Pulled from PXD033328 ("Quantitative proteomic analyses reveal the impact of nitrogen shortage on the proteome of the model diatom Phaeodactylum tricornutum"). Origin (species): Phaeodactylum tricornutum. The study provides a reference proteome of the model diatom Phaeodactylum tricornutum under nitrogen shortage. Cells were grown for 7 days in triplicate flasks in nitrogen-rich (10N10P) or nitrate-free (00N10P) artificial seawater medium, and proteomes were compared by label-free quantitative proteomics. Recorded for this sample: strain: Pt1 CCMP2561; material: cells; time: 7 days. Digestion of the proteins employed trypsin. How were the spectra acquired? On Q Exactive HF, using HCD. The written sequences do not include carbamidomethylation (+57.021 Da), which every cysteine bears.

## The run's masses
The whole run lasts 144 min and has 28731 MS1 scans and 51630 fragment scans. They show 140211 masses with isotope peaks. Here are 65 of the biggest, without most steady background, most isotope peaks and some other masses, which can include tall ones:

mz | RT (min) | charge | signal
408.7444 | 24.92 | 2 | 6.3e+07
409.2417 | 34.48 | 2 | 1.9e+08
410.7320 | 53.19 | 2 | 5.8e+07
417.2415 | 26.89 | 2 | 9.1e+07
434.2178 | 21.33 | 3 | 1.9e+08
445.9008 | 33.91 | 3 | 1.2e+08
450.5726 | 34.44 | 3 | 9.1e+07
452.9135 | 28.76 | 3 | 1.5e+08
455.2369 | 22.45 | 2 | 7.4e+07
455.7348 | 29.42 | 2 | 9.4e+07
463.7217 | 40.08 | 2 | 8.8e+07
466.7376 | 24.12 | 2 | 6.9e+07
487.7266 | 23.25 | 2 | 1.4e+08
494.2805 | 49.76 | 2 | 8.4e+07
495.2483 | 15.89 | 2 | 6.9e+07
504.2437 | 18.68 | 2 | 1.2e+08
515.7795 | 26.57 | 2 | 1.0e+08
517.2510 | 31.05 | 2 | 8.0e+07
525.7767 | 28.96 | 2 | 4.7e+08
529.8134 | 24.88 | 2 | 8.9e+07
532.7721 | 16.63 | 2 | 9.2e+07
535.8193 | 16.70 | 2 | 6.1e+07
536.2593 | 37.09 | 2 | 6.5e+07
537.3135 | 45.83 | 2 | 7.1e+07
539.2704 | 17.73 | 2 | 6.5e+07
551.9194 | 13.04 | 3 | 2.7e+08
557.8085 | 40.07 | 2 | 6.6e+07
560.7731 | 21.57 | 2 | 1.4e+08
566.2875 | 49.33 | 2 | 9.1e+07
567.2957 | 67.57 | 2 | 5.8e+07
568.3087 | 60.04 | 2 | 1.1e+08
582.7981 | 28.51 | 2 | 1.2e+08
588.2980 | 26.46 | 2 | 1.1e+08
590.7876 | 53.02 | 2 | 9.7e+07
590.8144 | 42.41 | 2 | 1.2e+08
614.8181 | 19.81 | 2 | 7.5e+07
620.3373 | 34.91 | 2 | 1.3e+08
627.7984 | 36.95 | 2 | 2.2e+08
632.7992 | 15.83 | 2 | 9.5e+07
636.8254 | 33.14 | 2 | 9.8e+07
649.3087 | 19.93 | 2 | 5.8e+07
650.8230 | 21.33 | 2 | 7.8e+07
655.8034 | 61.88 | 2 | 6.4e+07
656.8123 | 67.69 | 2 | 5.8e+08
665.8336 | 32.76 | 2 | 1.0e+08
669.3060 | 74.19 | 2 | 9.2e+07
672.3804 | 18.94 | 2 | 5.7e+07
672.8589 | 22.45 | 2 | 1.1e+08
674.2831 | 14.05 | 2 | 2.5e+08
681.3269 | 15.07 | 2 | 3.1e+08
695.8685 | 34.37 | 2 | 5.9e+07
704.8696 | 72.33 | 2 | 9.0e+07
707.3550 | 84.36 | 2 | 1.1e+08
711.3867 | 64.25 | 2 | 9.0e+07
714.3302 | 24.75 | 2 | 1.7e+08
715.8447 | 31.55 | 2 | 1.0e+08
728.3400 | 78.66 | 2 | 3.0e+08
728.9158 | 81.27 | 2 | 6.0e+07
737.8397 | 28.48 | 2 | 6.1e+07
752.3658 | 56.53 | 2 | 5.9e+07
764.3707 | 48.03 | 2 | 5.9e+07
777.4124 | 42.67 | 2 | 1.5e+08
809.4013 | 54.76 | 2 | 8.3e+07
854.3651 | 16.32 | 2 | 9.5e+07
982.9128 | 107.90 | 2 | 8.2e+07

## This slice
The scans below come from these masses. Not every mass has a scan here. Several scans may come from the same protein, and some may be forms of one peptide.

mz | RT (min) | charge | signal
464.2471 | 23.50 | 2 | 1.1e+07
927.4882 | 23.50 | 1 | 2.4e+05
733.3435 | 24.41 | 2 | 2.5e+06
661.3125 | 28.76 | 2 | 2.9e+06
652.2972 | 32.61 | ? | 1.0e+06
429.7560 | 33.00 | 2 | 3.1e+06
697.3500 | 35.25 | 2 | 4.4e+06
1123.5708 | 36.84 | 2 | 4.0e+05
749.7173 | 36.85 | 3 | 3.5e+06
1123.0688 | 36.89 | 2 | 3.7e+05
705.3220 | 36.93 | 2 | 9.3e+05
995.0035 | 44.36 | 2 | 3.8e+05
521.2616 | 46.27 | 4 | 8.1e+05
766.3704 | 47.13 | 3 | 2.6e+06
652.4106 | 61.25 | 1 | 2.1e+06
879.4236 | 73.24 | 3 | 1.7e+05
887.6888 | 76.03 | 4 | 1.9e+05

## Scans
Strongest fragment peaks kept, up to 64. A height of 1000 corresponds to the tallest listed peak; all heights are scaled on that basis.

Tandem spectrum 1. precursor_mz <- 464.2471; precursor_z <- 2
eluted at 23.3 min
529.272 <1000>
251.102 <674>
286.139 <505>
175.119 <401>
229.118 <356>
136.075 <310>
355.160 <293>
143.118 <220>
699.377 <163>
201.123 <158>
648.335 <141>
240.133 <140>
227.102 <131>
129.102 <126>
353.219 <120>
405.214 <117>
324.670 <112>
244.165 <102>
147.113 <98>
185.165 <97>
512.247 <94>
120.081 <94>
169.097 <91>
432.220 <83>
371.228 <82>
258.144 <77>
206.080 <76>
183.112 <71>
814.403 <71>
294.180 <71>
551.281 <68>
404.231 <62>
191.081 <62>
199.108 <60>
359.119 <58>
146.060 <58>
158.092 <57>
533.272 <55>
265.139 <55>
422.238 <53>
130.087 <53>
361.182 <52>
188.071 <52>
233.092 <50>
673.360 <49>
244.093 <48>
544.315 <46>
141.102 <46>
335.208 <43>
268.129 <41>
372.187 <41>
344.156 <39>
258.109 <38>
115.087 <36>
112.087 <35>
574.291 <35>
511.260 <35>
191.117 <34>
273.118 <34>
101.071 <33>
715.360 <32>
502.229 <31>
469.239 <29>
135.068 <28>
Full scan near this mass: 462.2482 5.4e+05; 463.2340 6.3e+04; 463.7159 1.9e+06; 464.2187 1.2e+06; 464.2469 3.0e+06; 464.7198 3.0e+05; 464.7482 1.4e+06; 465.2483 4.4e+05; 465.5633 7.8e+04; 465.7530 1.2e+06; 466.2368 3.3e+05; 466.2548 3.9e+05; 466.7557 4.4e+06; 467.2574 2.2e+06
What each peak is:
* 175.12 = y1
* 361.18 = y3
* 432.22 = y4
* 529.27 = y5
* 265.14 = y5++
* 699.38 = y7
* 814.40 = y8
* 229.12 = b2
* 286.14 = b3
* 158.09 = y1-NH3
* 273.12 = y2-NH3
* 344.16 = y3-NH3
* 511.26 = y5-H2O
* 512.25 = y5-NH3
* 268.13 = b3-H2O
* 201.12 = a2
* 258.14 = a3
* 141.10 = int. PA-CO
* 169.10 = int. PA
* 240.13 = int. PAA
* 258.11 = int. AAD
* 353.22 = int. IPAA
* 355.16 = int. PAAD
* 112.09 = imm R-NH3
ID: LDGIPAADR (prob. 0.99)
Protein: Chaperone protein dnaK (dnaK, A0T0H7)

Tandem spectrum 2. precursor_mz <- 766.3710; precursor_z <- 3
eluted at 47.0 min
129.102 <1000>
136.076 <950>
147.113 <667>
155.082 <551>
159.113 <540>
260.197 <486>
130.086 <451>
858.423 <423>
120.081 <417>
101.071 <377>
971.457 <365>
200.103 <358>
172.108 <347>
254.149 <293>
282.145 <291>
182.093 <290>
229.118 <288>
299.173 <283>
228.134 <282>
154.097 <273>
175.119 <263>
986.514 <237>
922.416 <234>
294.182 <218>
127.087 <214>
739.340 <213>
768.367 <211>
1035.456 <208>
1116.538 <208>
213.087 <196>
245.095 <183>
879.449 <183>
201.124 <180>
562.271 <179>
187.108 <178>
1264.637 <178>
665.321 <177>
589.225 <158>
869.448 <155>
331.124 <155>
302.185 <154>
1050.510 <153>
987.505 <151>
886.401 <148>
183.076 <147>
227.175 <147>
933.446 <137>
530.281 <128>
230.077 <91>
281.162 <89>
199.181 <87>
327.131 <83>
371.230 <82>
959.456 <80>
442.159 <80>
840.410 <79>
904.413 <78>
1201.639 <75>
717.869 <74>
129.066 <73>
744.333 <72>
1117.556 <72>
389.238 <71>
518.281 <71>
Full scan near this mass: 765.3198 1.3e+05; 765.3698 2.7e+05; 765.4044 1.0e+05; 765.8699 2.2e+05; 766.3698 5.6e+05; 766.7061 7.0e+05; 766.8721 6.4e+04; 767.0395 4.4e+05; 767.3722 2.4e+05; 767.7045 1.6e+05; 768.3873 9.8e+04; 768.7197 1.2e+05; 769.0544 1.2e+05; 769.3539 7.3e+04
What each peak is:
* 147.11 = y1
* 260.20 = y2
* 389.24 = y3
* 518.28 = y4
* 665.32 = y5
* 922.42 = y7
* 1050.51 = y8
* 1264.64 = y10
* 200.10 = b2
* 299.17 = b3
* 904.41 = b8
* 129.10 = y1-H2O
* 130.09 = y1-NH3
* 371.23 = y3-H2O
* 858.42 = y7-CH4SO
* 986.51 = y8-CH4SO
* 182.09 = b2-H2O
* 183.08 = b2-NH3
* 281.16 = b3-H2O
* 282.15 = b3-NH3
* 739.34 = b7-H2O
* 886.40 = b8-H2O
* 101.07 = a1
* 172.11 = a2
* 331.12 = int. TDN
* 120.08 = imm F
ID: QAVQTDNFETLKEQM[+15.9949]EELK (prob. 0.99)
Protein: Chaperone protein dnaK (dnaK, A0T0H7)

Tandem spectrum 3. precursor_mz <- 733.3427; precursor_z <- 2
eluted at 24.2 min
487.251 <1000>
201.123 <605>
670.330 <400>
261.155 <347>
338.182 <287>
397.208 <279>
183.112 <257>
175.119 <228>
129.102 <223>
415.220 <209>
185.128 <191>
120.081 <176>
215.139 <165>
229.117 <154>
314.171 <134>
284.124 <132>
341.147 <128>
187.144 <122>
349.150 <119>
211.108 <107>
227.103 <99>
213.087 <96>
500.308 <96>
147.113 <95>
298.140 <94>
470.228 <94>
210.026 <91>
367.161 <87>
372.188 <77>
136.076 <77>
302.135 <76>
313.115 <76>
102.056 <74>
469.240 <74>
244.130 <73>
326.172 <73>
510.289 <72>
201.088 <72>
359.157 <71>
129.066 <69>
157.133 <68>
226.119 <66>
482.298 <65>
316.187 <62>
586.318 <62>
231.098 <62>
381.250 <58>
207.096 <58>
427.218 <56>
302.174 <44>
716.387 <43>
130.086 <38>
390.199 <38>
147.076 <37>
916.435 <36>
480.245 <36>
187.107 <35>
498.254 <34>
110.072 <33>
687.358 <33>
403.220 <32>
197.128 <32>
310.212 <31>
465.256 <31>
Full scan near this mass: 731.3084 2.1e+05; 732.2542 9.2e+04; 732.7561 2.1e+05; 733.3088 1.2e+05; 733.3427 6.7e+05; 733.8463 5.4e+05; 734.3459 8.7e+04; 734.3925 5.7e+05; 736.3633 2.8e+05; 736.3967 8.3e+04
What each peak is:
* 147.11 = y1
* 261.16 = y2
* 390.20 = y3
* 487.25 = y4
* 586.32 = y5
* 687.36 = y6
* 916.44 = y8
* 229.12 = b2
* 129.10 = y1-H2O
* 130.09 = y1-NH3
* 244.13 = y2-NH3
* 372.19 = y3-H2O
* 469.24 = y4-H2O
* 470.23 = y4-NH3
* 211.11 = b2-H2O
* 298.14 = b3-H2O
* 102.06 = a1
* 201.12 = a2
* 187.11 = int. VS
* 197.13 = int. VP
* 227.10 = int. PE
* 326.17 = int. VPE
* 341.15 = int. PEN
* 349.15 = int. SFN
* 427.22 = int. TVPE
* 120.08 = imm F
ID: EVSSFNDTVPENK (prob. 0.99)
Protein: Chaperone protein dnaK (dnaK, A0T0H7)

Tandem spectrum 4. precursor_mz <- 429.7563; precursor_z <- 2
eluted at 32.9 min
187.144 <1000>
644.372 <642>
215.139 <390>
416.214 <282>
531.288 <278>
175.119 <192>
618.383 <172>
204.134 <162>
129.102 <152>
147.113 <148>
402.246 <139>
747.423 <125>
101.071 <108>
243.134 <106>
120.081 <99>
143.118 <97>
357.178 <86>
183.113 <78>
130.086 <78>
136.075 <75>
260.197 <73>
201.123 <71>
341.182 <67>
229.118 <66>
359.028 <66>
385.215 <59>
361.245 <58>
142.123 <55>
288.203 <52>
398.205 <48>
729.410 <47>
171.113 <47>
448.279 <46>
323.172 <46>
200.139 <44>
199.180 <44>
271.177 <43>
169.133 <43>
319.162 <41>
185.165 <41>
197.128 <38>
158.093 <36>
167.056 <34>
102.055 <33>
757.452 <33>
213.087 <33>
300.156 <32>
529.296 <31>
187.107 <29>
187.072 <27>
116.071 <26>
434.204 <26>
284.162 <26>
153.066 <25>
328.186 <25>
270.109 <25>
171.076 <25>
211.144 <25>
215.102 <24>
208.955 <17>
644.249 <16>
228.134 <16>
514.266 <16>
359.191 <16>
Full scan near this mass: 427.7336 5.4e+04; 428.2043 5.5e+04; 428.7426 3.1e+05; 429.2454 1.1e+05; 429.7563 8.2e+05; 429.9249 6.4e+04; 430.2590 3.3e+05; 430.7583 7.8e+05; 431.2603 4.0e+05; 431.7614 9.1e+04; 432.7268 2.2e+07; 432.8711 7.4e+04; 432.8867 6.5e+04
What each peak is:
* 175.12 = y1
* 288.20 = y2
* 402.25 = y3
* 531.29 = y4
* 644.37 = y5
* 757.45 = y6
* 215.14 = b2
* 158.09 = y1-NH3
* 271.18 = y2-NH3
* 385.22 = y3-NH3
* 514.27 = y4-NH3
* 197.13 = b2-H2O
* 187.14 = a2
* 200.14 = int. NI-CO
* 228.13 = int. NI
* 243.13 = int. IE
* 357.18 = int. IEN
* 102.06 = imm E
ID: TLIENIR (prob. 0.95)
Protein: Chaperone protein dnaK (dnaK, A0T0H7)
Probable second peptide in the scan: LDVIPDGK, charge 2, m/z 428.74; its peaks: y1 147.11, y2 204.13, b2 229.12, y3 319.16, b3 328.19, y4 416.21, y5 529.30

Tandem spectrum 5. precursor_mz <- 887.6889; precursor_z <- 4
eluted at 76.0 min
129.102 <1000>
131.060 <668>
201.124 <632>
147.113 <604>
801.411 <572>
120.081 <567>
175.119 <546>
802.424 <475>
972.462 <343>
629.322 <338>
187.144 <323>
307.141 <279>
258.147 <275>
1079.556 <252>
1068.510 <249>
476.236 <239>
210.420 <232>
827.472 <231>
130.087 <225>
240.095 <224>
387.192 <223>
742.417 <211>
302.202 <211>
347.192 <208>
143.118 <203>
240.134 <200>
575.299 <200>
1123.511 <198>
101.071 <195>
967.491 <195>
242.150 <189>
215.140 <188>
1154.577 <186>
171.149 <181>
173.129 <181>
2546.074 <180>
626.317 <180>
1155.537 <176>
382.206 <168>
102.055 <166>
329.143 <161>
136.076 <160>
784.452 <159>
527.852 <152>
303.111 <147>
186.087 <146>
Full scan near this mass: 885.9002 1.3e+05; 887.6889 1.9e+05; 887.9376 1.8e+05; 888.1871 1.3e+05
What each peak is:
* 147.11 = y1
* 347.19 = y3
* 476.24 = y4
* 575.30 = y5
* 258.15 = b2
* 387.19 = b3
* 972.46 = b9
* 129.10 = y1-H2O
* 130.09 = y1-NH3
* 240.13 = b2-H2O
* 626.32 = b6-H2O
* 1154.58 = b11-H2O
* 102.06 = a1
* 329.14 = int. EQA
* 101.07 = imm Q
ID: EKETGVEQAVTIQGASNLNEKEVEEM[+15.9949]LVEAEK (prob. 0.60)
Protein: Chaperone protein dnaK (dnaK, A0T0H7), if the peptide is right

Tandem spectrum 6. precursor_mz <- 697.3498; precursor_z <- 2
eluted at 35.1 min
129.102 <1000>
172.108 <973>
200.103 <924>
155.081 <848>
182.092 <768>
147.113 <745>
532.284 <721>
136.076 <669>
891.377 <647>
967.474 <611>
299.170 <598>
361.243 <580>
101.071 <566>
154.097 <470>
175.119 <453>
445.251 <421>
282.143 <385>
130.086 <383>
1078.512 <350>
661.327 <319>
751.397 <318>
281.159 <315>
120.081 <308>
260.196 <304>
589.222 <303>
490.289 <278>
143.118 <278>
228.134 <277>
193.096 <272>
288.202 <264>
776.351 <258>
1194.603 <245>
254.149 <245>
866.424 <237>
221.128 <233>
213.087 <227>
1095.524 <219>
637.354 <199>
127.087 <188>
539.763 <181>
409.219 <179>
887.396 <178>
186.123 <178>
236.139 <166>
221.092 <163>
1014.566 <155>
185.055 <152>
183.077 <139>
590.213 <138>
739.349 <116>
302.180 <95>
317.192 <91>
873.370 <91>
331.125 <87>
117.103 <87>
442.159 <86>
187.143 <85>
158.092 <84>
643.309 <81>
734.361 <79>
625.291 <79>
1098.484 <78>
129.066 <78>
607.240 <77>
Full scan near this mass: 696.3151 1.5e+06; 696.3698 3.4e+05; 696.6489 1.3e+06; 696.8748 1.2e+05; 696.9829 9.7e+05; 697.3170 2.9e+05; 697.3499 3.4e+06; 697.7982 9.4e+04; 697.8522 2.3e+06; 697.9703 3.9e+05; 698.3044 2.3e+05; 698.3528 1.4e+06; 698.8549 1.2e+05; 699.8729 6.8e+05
Against scan 2, the neutral mass is about 903.41 Da lighter. Recurring here: that scan's b2, b3, y1 and y2.
What each peak is:
* 147.11 = y1
* 260.20 = y2
* 361.24 = y3
* 490.29 = y4
* 637.35 = y5
* 751.40 = y6
* 866.42 = y7
* 967.47 = y8
* 1095.52 = y9
* 1194.60 = y10
* 200.10 = b2
* 299.17 = b3
* 643.31 = b6
* 129.10 = y1-H2O
* 130.09 = y1-NH3
* 734.36 = y6-NH3
* 1078.51 = y9-NH3
* 539.76 = y9-NH3++
* 182.09 = b2-H2O
* 183.08 = b2-NH3
* 281.16 = b3-H2O
* 282.14 = b3-NH3
* 409.22 = b4-H2O
* 625.29 = b6-H2O
* 887.40 = b8-NH3
* 101.07 = a1
* 172.11 = a2
* 228.13 = int. VQ
* 331.13 = int. TDN
* 120.08 = imm F
ID: QAVQTDNFETLK (prob. 0.99)
Protein: Chaperone protein dnaK (dnaK, A0T0H7)
Probable second peptide in the scan: GKYDQYGLDGVDDESGAAAR, charge 3, m/z 696.31; its peaks: y1 175.12, b2 186.12, y3 317.19, y5 445.25, y6 532.28, y7 661.33, y8 776.35, y9 891.38

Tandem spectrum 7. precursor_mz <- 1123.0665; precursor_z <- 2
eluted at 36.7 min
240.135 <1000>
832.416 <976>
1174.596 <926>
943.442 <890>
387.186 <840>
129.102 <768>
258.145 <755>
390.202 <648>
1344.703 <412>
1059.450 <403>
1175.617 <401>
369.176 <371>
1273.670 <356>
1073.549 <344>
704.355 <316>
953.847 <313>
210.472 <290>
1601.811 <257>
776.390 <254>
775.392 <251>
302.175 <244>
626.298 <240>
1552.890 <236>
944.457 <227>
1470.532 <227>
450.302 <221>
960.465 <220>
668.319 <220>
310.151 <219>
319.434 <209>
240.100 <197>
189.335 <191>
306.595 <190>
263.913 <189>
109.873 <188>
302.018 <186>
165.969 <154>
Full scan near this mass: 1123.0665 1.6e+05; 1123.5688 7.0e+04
What each peak is:
* 390.20 = y3
* 704.36 = y6
* 775.39 = y7
* 832.42 = y8
* 960.47 = y9
* 1073.55 = y10
* 1174.60 = y11
* 1273.67 = y12
* 1344.70 = y13
* 1601.81 = y15
* 258.15 = b2
* 387.19 = b3
* 129.10 = y1-H2O
* 943.44 = y9-NH3
* 240.14 = b2-H2O
* 369.18 = b3-H2O
* 776.39 = y7 iso1
ID: EKETGVEQAVTIQGASNLNEK (prob. 0.99)
Protein: Chaperone protein dnaK (dnaK, A0T0H7)

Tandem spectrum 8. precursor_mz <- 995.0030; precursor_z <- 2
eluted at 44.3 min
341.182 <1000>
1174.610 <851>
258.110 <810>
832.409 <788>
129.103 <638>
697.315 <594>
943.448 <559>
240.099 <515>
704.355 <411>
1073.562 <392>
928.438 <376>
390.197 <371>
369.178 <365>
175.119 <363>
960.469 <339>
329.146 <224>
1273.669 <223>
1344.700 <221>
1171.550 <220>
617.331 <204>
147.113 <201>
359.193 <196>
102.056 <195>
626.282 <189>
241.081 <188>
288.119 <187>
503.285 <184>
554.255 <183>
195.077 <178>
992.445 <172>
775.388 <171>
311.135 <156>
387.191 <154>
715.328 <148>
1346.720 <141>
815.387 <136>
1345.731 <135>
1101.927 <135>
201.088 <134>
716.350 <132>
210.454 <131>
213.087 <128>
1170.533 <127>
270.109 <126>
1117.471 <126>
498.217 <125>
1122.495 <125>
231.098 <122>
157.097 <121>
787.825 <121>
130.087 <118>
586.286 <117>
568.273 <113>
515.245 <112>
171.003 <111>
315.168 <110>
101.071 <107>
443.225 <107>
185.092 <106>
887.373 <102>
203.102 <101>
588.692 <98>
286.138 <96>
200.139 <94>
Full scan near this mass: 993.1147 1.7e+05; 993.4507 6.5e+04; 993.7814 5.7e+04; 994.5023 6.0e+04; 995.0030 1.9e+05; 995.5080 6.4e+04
What each peak is:
* 147.11 = y1
* 390.20 = y3
* 503.29 = y4
* 617.33 = y5
* 704.36 = y6
* 775.39 = y7
* 832.41 = y8
* 960.47 = y9
* 1073.56 = y10
* 1174.61 = y11
* 1273.67 = y12
* 1344.70 = y13
* 231.10 = b2
* 288.12 = b3
* 387.19 = b4
* 715.33 = b7
* 129.10 = y1-H2O
* 130.09 = y1-NH3
* 815.39 = y8-NH3
* 943.45 = y9-NH3
* 213.09 = b2-H2O
* 270.11 = b3-H2O
* 369.18 = b4-H2O
* 498.22 = b5-H2O
* 626.28 = b6-H2O
* 697.32 = b7-H2O
* 102.06 = a1
* 203.10 = a2
* 359.19 = a4
* 157.10 = int. GV
* 240.10 = int. EQ-H2O
* 258.11 = int. EQ
* 286.14 = int. GVE
* 311.14 = int. EQA-H2O
* 315.17 = int. SNL
* 329.15 = int. EQA
* 101.07 = imm Q
ID: ETGVEQAVTIQGASNLNEK picked at isotope +1 (prob. 0.99)
Protein: Chaperone protein dnaK (dnaK, A0T0H7)

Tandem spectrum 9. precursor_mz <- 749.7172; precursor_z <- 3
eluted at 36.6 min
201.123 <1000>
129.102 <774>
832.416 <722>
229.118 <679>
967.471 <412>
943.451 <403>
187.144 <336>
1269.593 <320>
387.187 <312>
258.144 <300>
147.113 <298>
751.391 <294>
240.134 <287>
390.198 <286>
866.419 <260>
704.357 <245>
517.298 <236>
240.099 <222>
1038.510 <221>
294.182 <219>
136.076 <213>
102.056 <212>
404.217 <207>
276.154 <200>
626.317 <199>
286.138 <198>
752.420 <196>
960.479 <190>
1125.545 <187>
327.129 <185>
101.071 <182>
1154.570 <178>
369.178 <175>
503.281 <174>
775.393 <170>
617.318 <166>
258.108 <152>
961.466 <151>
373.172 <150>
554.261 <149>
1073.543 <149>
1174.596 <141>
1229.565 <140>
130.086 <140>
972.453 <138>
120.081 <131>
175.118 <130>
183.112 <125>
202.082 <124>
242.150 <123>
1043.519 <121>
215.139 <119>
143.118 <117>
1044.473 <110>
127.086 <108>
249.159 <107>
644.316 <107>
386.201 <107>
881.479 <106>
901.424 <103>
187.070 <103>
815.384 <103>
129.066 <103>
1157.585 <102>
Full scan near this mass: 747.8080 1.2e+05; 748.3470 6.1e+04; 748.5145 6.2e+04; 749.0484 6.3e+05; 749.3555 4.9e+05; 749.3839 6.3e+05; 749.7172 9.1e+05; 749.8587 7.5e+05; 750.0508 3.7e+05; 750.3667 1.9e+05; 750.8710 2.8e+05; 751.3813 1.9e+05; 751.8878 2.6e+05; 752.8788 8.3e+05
What each peak is:
* 147.11 = y1
* 276.15 = y2
* 390.20 = y3
* 503.28 = y4
* 617.32 = y5
* 704.36 = y6
* 775.39 = y7
* 832.42 = y8
* 960.48 = y9
* 1073.54 = y10
* 1174.60 = y11
* 258.14 = b2
* 387.19 = b3
* 644.32 = b6
* 901.42 = b8
* 972.45 = b9
* 129.10 = y1-H2O
* 130.09 = y1-NH3
* 373.17 = y3-NH3
* 815.38 = y8-NH3
* 943.45 = y9-NH3
* 1157.59 = y11-NH3
* 240.13 = b2-H2O
* 369.18 = b3-H2O
* 626.32 = b6-H2O
* 1154.57 = b11-H2O
* 102.06 = a1
* 286.14 = int. GVE
* 386.20 = int. ASNL
* 101.07 = imm Q
ID: EKETGVEQAVTIQGASNLNEK picked at isotope +2 (prob. 0.99)
Protein: Chaperone protein dnaK (dnaK, A0T0H7)

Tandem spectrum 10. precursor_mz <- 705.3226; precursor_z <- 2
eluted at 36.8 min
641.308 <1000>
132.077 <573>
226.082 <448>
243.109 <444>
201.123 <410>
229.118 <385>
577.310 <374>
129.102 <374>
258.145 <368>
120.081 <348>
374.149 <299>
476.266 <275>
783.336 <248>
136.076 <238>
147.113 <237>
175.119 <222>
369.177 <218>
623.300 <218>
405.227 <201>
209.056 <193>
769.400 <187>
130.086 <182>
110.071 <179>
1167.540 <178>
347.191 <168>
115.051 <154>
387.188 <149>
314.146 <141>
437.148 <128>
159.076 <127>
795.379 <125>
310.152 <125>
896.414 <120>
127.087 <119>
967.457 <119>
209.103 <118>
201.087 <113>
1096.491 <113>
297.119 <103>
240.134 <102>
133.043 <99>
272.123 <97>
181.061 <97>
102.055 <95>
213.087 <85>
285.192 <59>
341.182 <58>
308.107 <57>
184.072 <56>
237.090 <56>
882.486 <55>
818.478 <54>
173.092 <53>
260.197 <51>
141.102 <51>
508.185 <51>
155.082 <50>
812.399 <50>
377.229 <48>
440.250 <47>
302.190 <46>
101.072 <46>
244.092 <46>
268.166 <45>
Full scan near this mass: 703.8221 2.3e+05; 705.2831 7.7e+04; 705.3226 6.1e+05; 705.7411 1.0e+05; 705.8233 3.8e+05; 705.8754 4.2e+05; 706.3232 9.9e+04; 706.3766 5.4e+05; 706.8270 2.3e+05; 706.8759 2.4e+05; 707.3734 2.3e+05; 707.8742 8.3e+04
What each peak is:
* 147.11 = y1
* 347.19 = y3
* 623.30 = y5
* 783.34 = y6
* 896.41 = y7
* 967.46 = y8
* 1096.49 = y9
* 1167.54 = y10
* 243.11 = b2
* 314.15 = b3
* 129.10 = y1-H2O
* 130.09 = y1-NH3
* 258.15 = y2-H2O
* 226.08 = b2-NH3
* 297.12 = b3-NH3
* 272.12 = int. AEA
* 437.15 = int. CFE
* 508.19 = int. CFEA
* 101.07 = imm Q
* 102.06 = imm E
* 120.08 = imm F
* 133.04 = imm C(cam)
ID: NQAEALCFEAEK (prob. 0.99)
Protein: Chaperone protein dnaK (dnaK, A0T0H7)

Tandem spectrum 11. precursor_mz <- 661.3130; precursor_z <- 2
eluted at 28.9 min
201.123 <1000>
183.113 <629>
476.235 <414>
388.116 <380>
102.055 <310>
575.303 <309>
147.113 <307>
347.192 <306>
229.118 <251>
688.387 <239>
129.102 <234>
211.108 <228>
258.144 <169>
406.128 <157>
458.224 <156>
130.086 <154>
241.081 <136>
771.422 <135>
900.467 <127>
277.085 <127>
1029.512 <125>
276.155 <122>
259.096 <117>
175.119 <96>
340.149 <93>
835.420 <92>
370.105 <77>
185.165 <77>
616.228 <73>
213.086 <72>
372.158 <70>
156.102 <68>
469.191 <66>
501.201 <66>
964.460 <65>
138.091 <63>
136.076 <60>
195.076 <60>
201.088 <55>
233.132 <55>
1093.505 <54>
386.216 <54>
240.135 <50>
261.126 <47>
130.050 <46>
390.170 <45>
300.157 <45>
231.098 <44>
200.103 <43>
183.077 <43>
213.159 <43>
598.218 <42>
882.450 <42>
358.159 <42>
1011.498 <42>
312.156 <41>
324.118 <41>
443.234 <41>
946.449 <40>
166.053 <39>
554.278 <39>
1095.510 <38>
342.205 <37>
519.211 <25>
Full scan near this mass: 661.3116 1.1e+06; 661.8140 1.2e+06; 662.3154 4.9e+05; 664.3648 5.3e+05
What each peak is:
* 147.11 = y1
* 276.16 = y2
* 347.19 = y3
* 476.24 = y4
* 575.30 = y5
* 688.39 = y6
* 835.42 = y7
* 964.46 = y8
* 1093.51 = y9
* 229.12 = b2
* 358.16 = b3
* 129.10 = y1-H2O
* 130.09 = y1-NH3
* 258.14 = y2-H2O
* 458.22 = y4-H2O
* 771.42 = y7-CH4SO
* 900.47 = y8-CH4SO
* 946.45 = y8-H2O
* 1029.51 = y9-CH4SO
* 211.11 = b2-H2O
* 340.15 = b3-H2O
* 469.19 = b4-H2O
* 616.23 = b5-H2O
* 102.06 = a1
* 201.12 = a2
* 183.08 = int. EA-H2O
* 185.17 = int. LV-CO
* 201.09 = int. EA
* 213.16 = int. LV
* 233.13 = int. M[+15.9949]L-CO
* 261.13 = int. M[+15.9949]L
* 277.09 = int. EM[+15.9949]
* 300.16 = int. VEA
* 342.21 = int. LVE
* 372.16 = int. EM[+15.9949]L-H2O
* 388.12 = int. EEM[+15.9949]-H2O
* 390.17 = int. EM[+15.9949]L
* 406.13 = int. EEM[+15.9949]
* 519.21 = int. EEM[+15.9949]L
ID: EVEEM[+15.9949]LVEAEK (prob. 0.99)
Protein: Chaperone protein dnaK (dnaK, A0T0H7)

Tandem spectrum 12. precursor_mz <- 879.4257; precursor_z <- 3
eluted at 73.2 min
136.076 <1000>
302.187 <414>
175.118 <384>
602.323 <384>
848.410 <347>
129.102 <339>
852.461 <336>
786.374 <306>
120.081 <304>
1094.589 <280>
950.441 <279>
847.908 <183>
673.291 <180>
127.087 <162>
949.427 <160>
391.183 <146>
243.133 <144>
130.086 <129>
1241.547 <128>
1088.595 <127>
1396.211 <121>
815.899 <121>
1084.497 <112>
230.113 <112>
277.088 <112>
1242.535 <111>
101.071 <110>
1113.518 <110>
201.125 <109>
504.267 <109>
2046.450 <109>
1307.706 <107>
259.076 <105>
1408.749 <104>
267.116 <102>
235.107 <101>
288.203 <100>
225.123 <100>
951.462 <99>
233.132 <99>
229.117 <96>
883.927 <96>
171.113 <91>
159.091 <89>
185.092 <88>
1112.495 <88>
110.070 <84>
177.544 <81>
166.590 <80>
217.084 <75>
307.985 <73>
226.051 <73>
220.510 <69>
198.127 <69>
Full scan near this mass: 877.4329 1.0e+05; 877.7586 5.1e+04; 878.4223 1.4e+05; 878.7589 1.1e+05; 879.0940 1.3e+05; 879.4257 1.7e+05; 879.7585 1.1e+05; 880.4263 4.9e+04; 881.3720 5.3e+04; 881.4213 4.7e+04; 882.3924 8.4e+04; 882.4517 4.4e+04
What each peak is:
* 175.12 = y1
* 602.32 = y5
* 852.46 = y7
* 1094.59 = y9
* 1307.71 = y11
* 1408.75 = y12
* 217.08 = b2
* 101.07 = imm Q
* 110.07 = imm H
* 120.08 = imm F
ID: SEM[+15.9949]FSTAVDNQTNVEIHILQGER picked at isotope +2 (prob. 0.75) / SEM[+15.9949]FSTAVDN[+0.9840]QTNVEIHILQGER picked at isotope +1 (prob. 0.10)
Deamidation and a 13C precursor both add about 1 Da.
Protein: Chaperone protein dnaK (dnaK, A0T0H7)

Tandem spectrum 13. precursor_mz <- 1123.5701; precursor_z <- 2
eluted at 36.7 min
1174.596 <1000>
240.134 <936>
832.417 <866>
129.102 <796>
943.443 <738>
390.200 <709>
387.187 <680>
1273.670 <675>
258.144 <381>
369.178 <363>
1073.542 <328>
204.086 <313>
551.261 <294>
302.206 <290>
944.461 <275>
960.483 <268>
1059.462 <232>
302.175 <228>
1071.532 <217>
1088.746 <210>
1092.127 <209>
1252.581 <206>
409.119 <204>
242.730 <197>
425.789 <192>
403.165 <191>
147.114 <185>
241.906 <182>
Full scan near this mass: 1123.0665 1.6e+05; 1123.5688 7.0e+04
What each peak is:
* 147.11 = y1
* 390.20 = y3
* 832.42 = y8
* 960.48 = y9
* 1073.54 = y10
* 1174.60 = y11
* 1273.67 = y12
* 258.14 = b2
* 387.19 = b3
* 1071.53 = b10
* 129.10 = y1-H2O
* 943.44 = y9-NH3
* 240.13 = b2-H2O
* 369.18 = b3-H2O
ID: EKETGVEQAVTIQGASNLNEK picked at isotope +1 (prob. 0.90)
Protein: Chaperone protein dnaK (dnaK, A0T0H7)

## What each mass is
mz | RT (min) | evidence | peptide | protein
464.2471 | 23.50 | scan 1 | LDGIPAADR | dnaK
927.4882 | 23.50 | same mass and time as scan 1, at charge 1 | LDGIPAADR | dnaK
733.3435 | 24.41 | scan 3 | EVSSFNDTVPENK | dnaK
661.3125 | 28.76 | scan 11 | EVEEM[+15.9949]LVEAEK | dnaK
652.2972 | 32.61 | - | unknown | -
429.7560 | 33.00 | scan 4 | TLIENIR | dnaK
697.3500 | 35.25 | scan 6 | QAVQTDNFETLK | dnaK
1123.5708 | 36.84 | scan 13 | EKETGVEQAVTIQGASNLNEK picked at isotope +1 | dnaK
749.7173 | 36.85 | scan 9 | EKETGVEQAVTIQGASNLNEK picked at isotope +2 | dnaK
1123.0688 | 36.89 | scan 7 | EKETGVEQAVTIQGASNLNEK | dnaK
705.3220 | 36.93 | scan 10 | NQAEALCFEAEK | dnaK
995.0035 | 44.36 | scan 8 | ETGVEQAVTIQGASNLNEK picked at isotope +1 | dnaK
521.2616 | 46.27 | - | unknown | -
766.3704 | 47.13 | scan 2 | QAVQTDNFETLKEQM[+15.9949]EELK | dnaK
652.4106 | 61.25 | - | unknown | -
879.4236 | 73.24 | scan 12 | SEM[+15.9949]FSTAVDNQTNVEIHILQGER picked at isotope +2 (uncertain) | dnaK
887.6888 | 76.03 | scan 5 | EKETGVEQAVTIQGASNLNEKEVEEM[+15.9949]LVEAEK (uncertain) | dnaK, if the peptide is right

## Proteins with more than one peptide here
- Scans 1, 2, 3, 4, 6, 7, 8, 9, 10, 11, 12 and 13: 10 peptides of Chaperone protein dnaK (dnaK, A0T0H7). These scans cover residues 418-440, 454-462, 485-516, 532-556 and 562-587 of its 613 residues. Scan 5 may belong here too.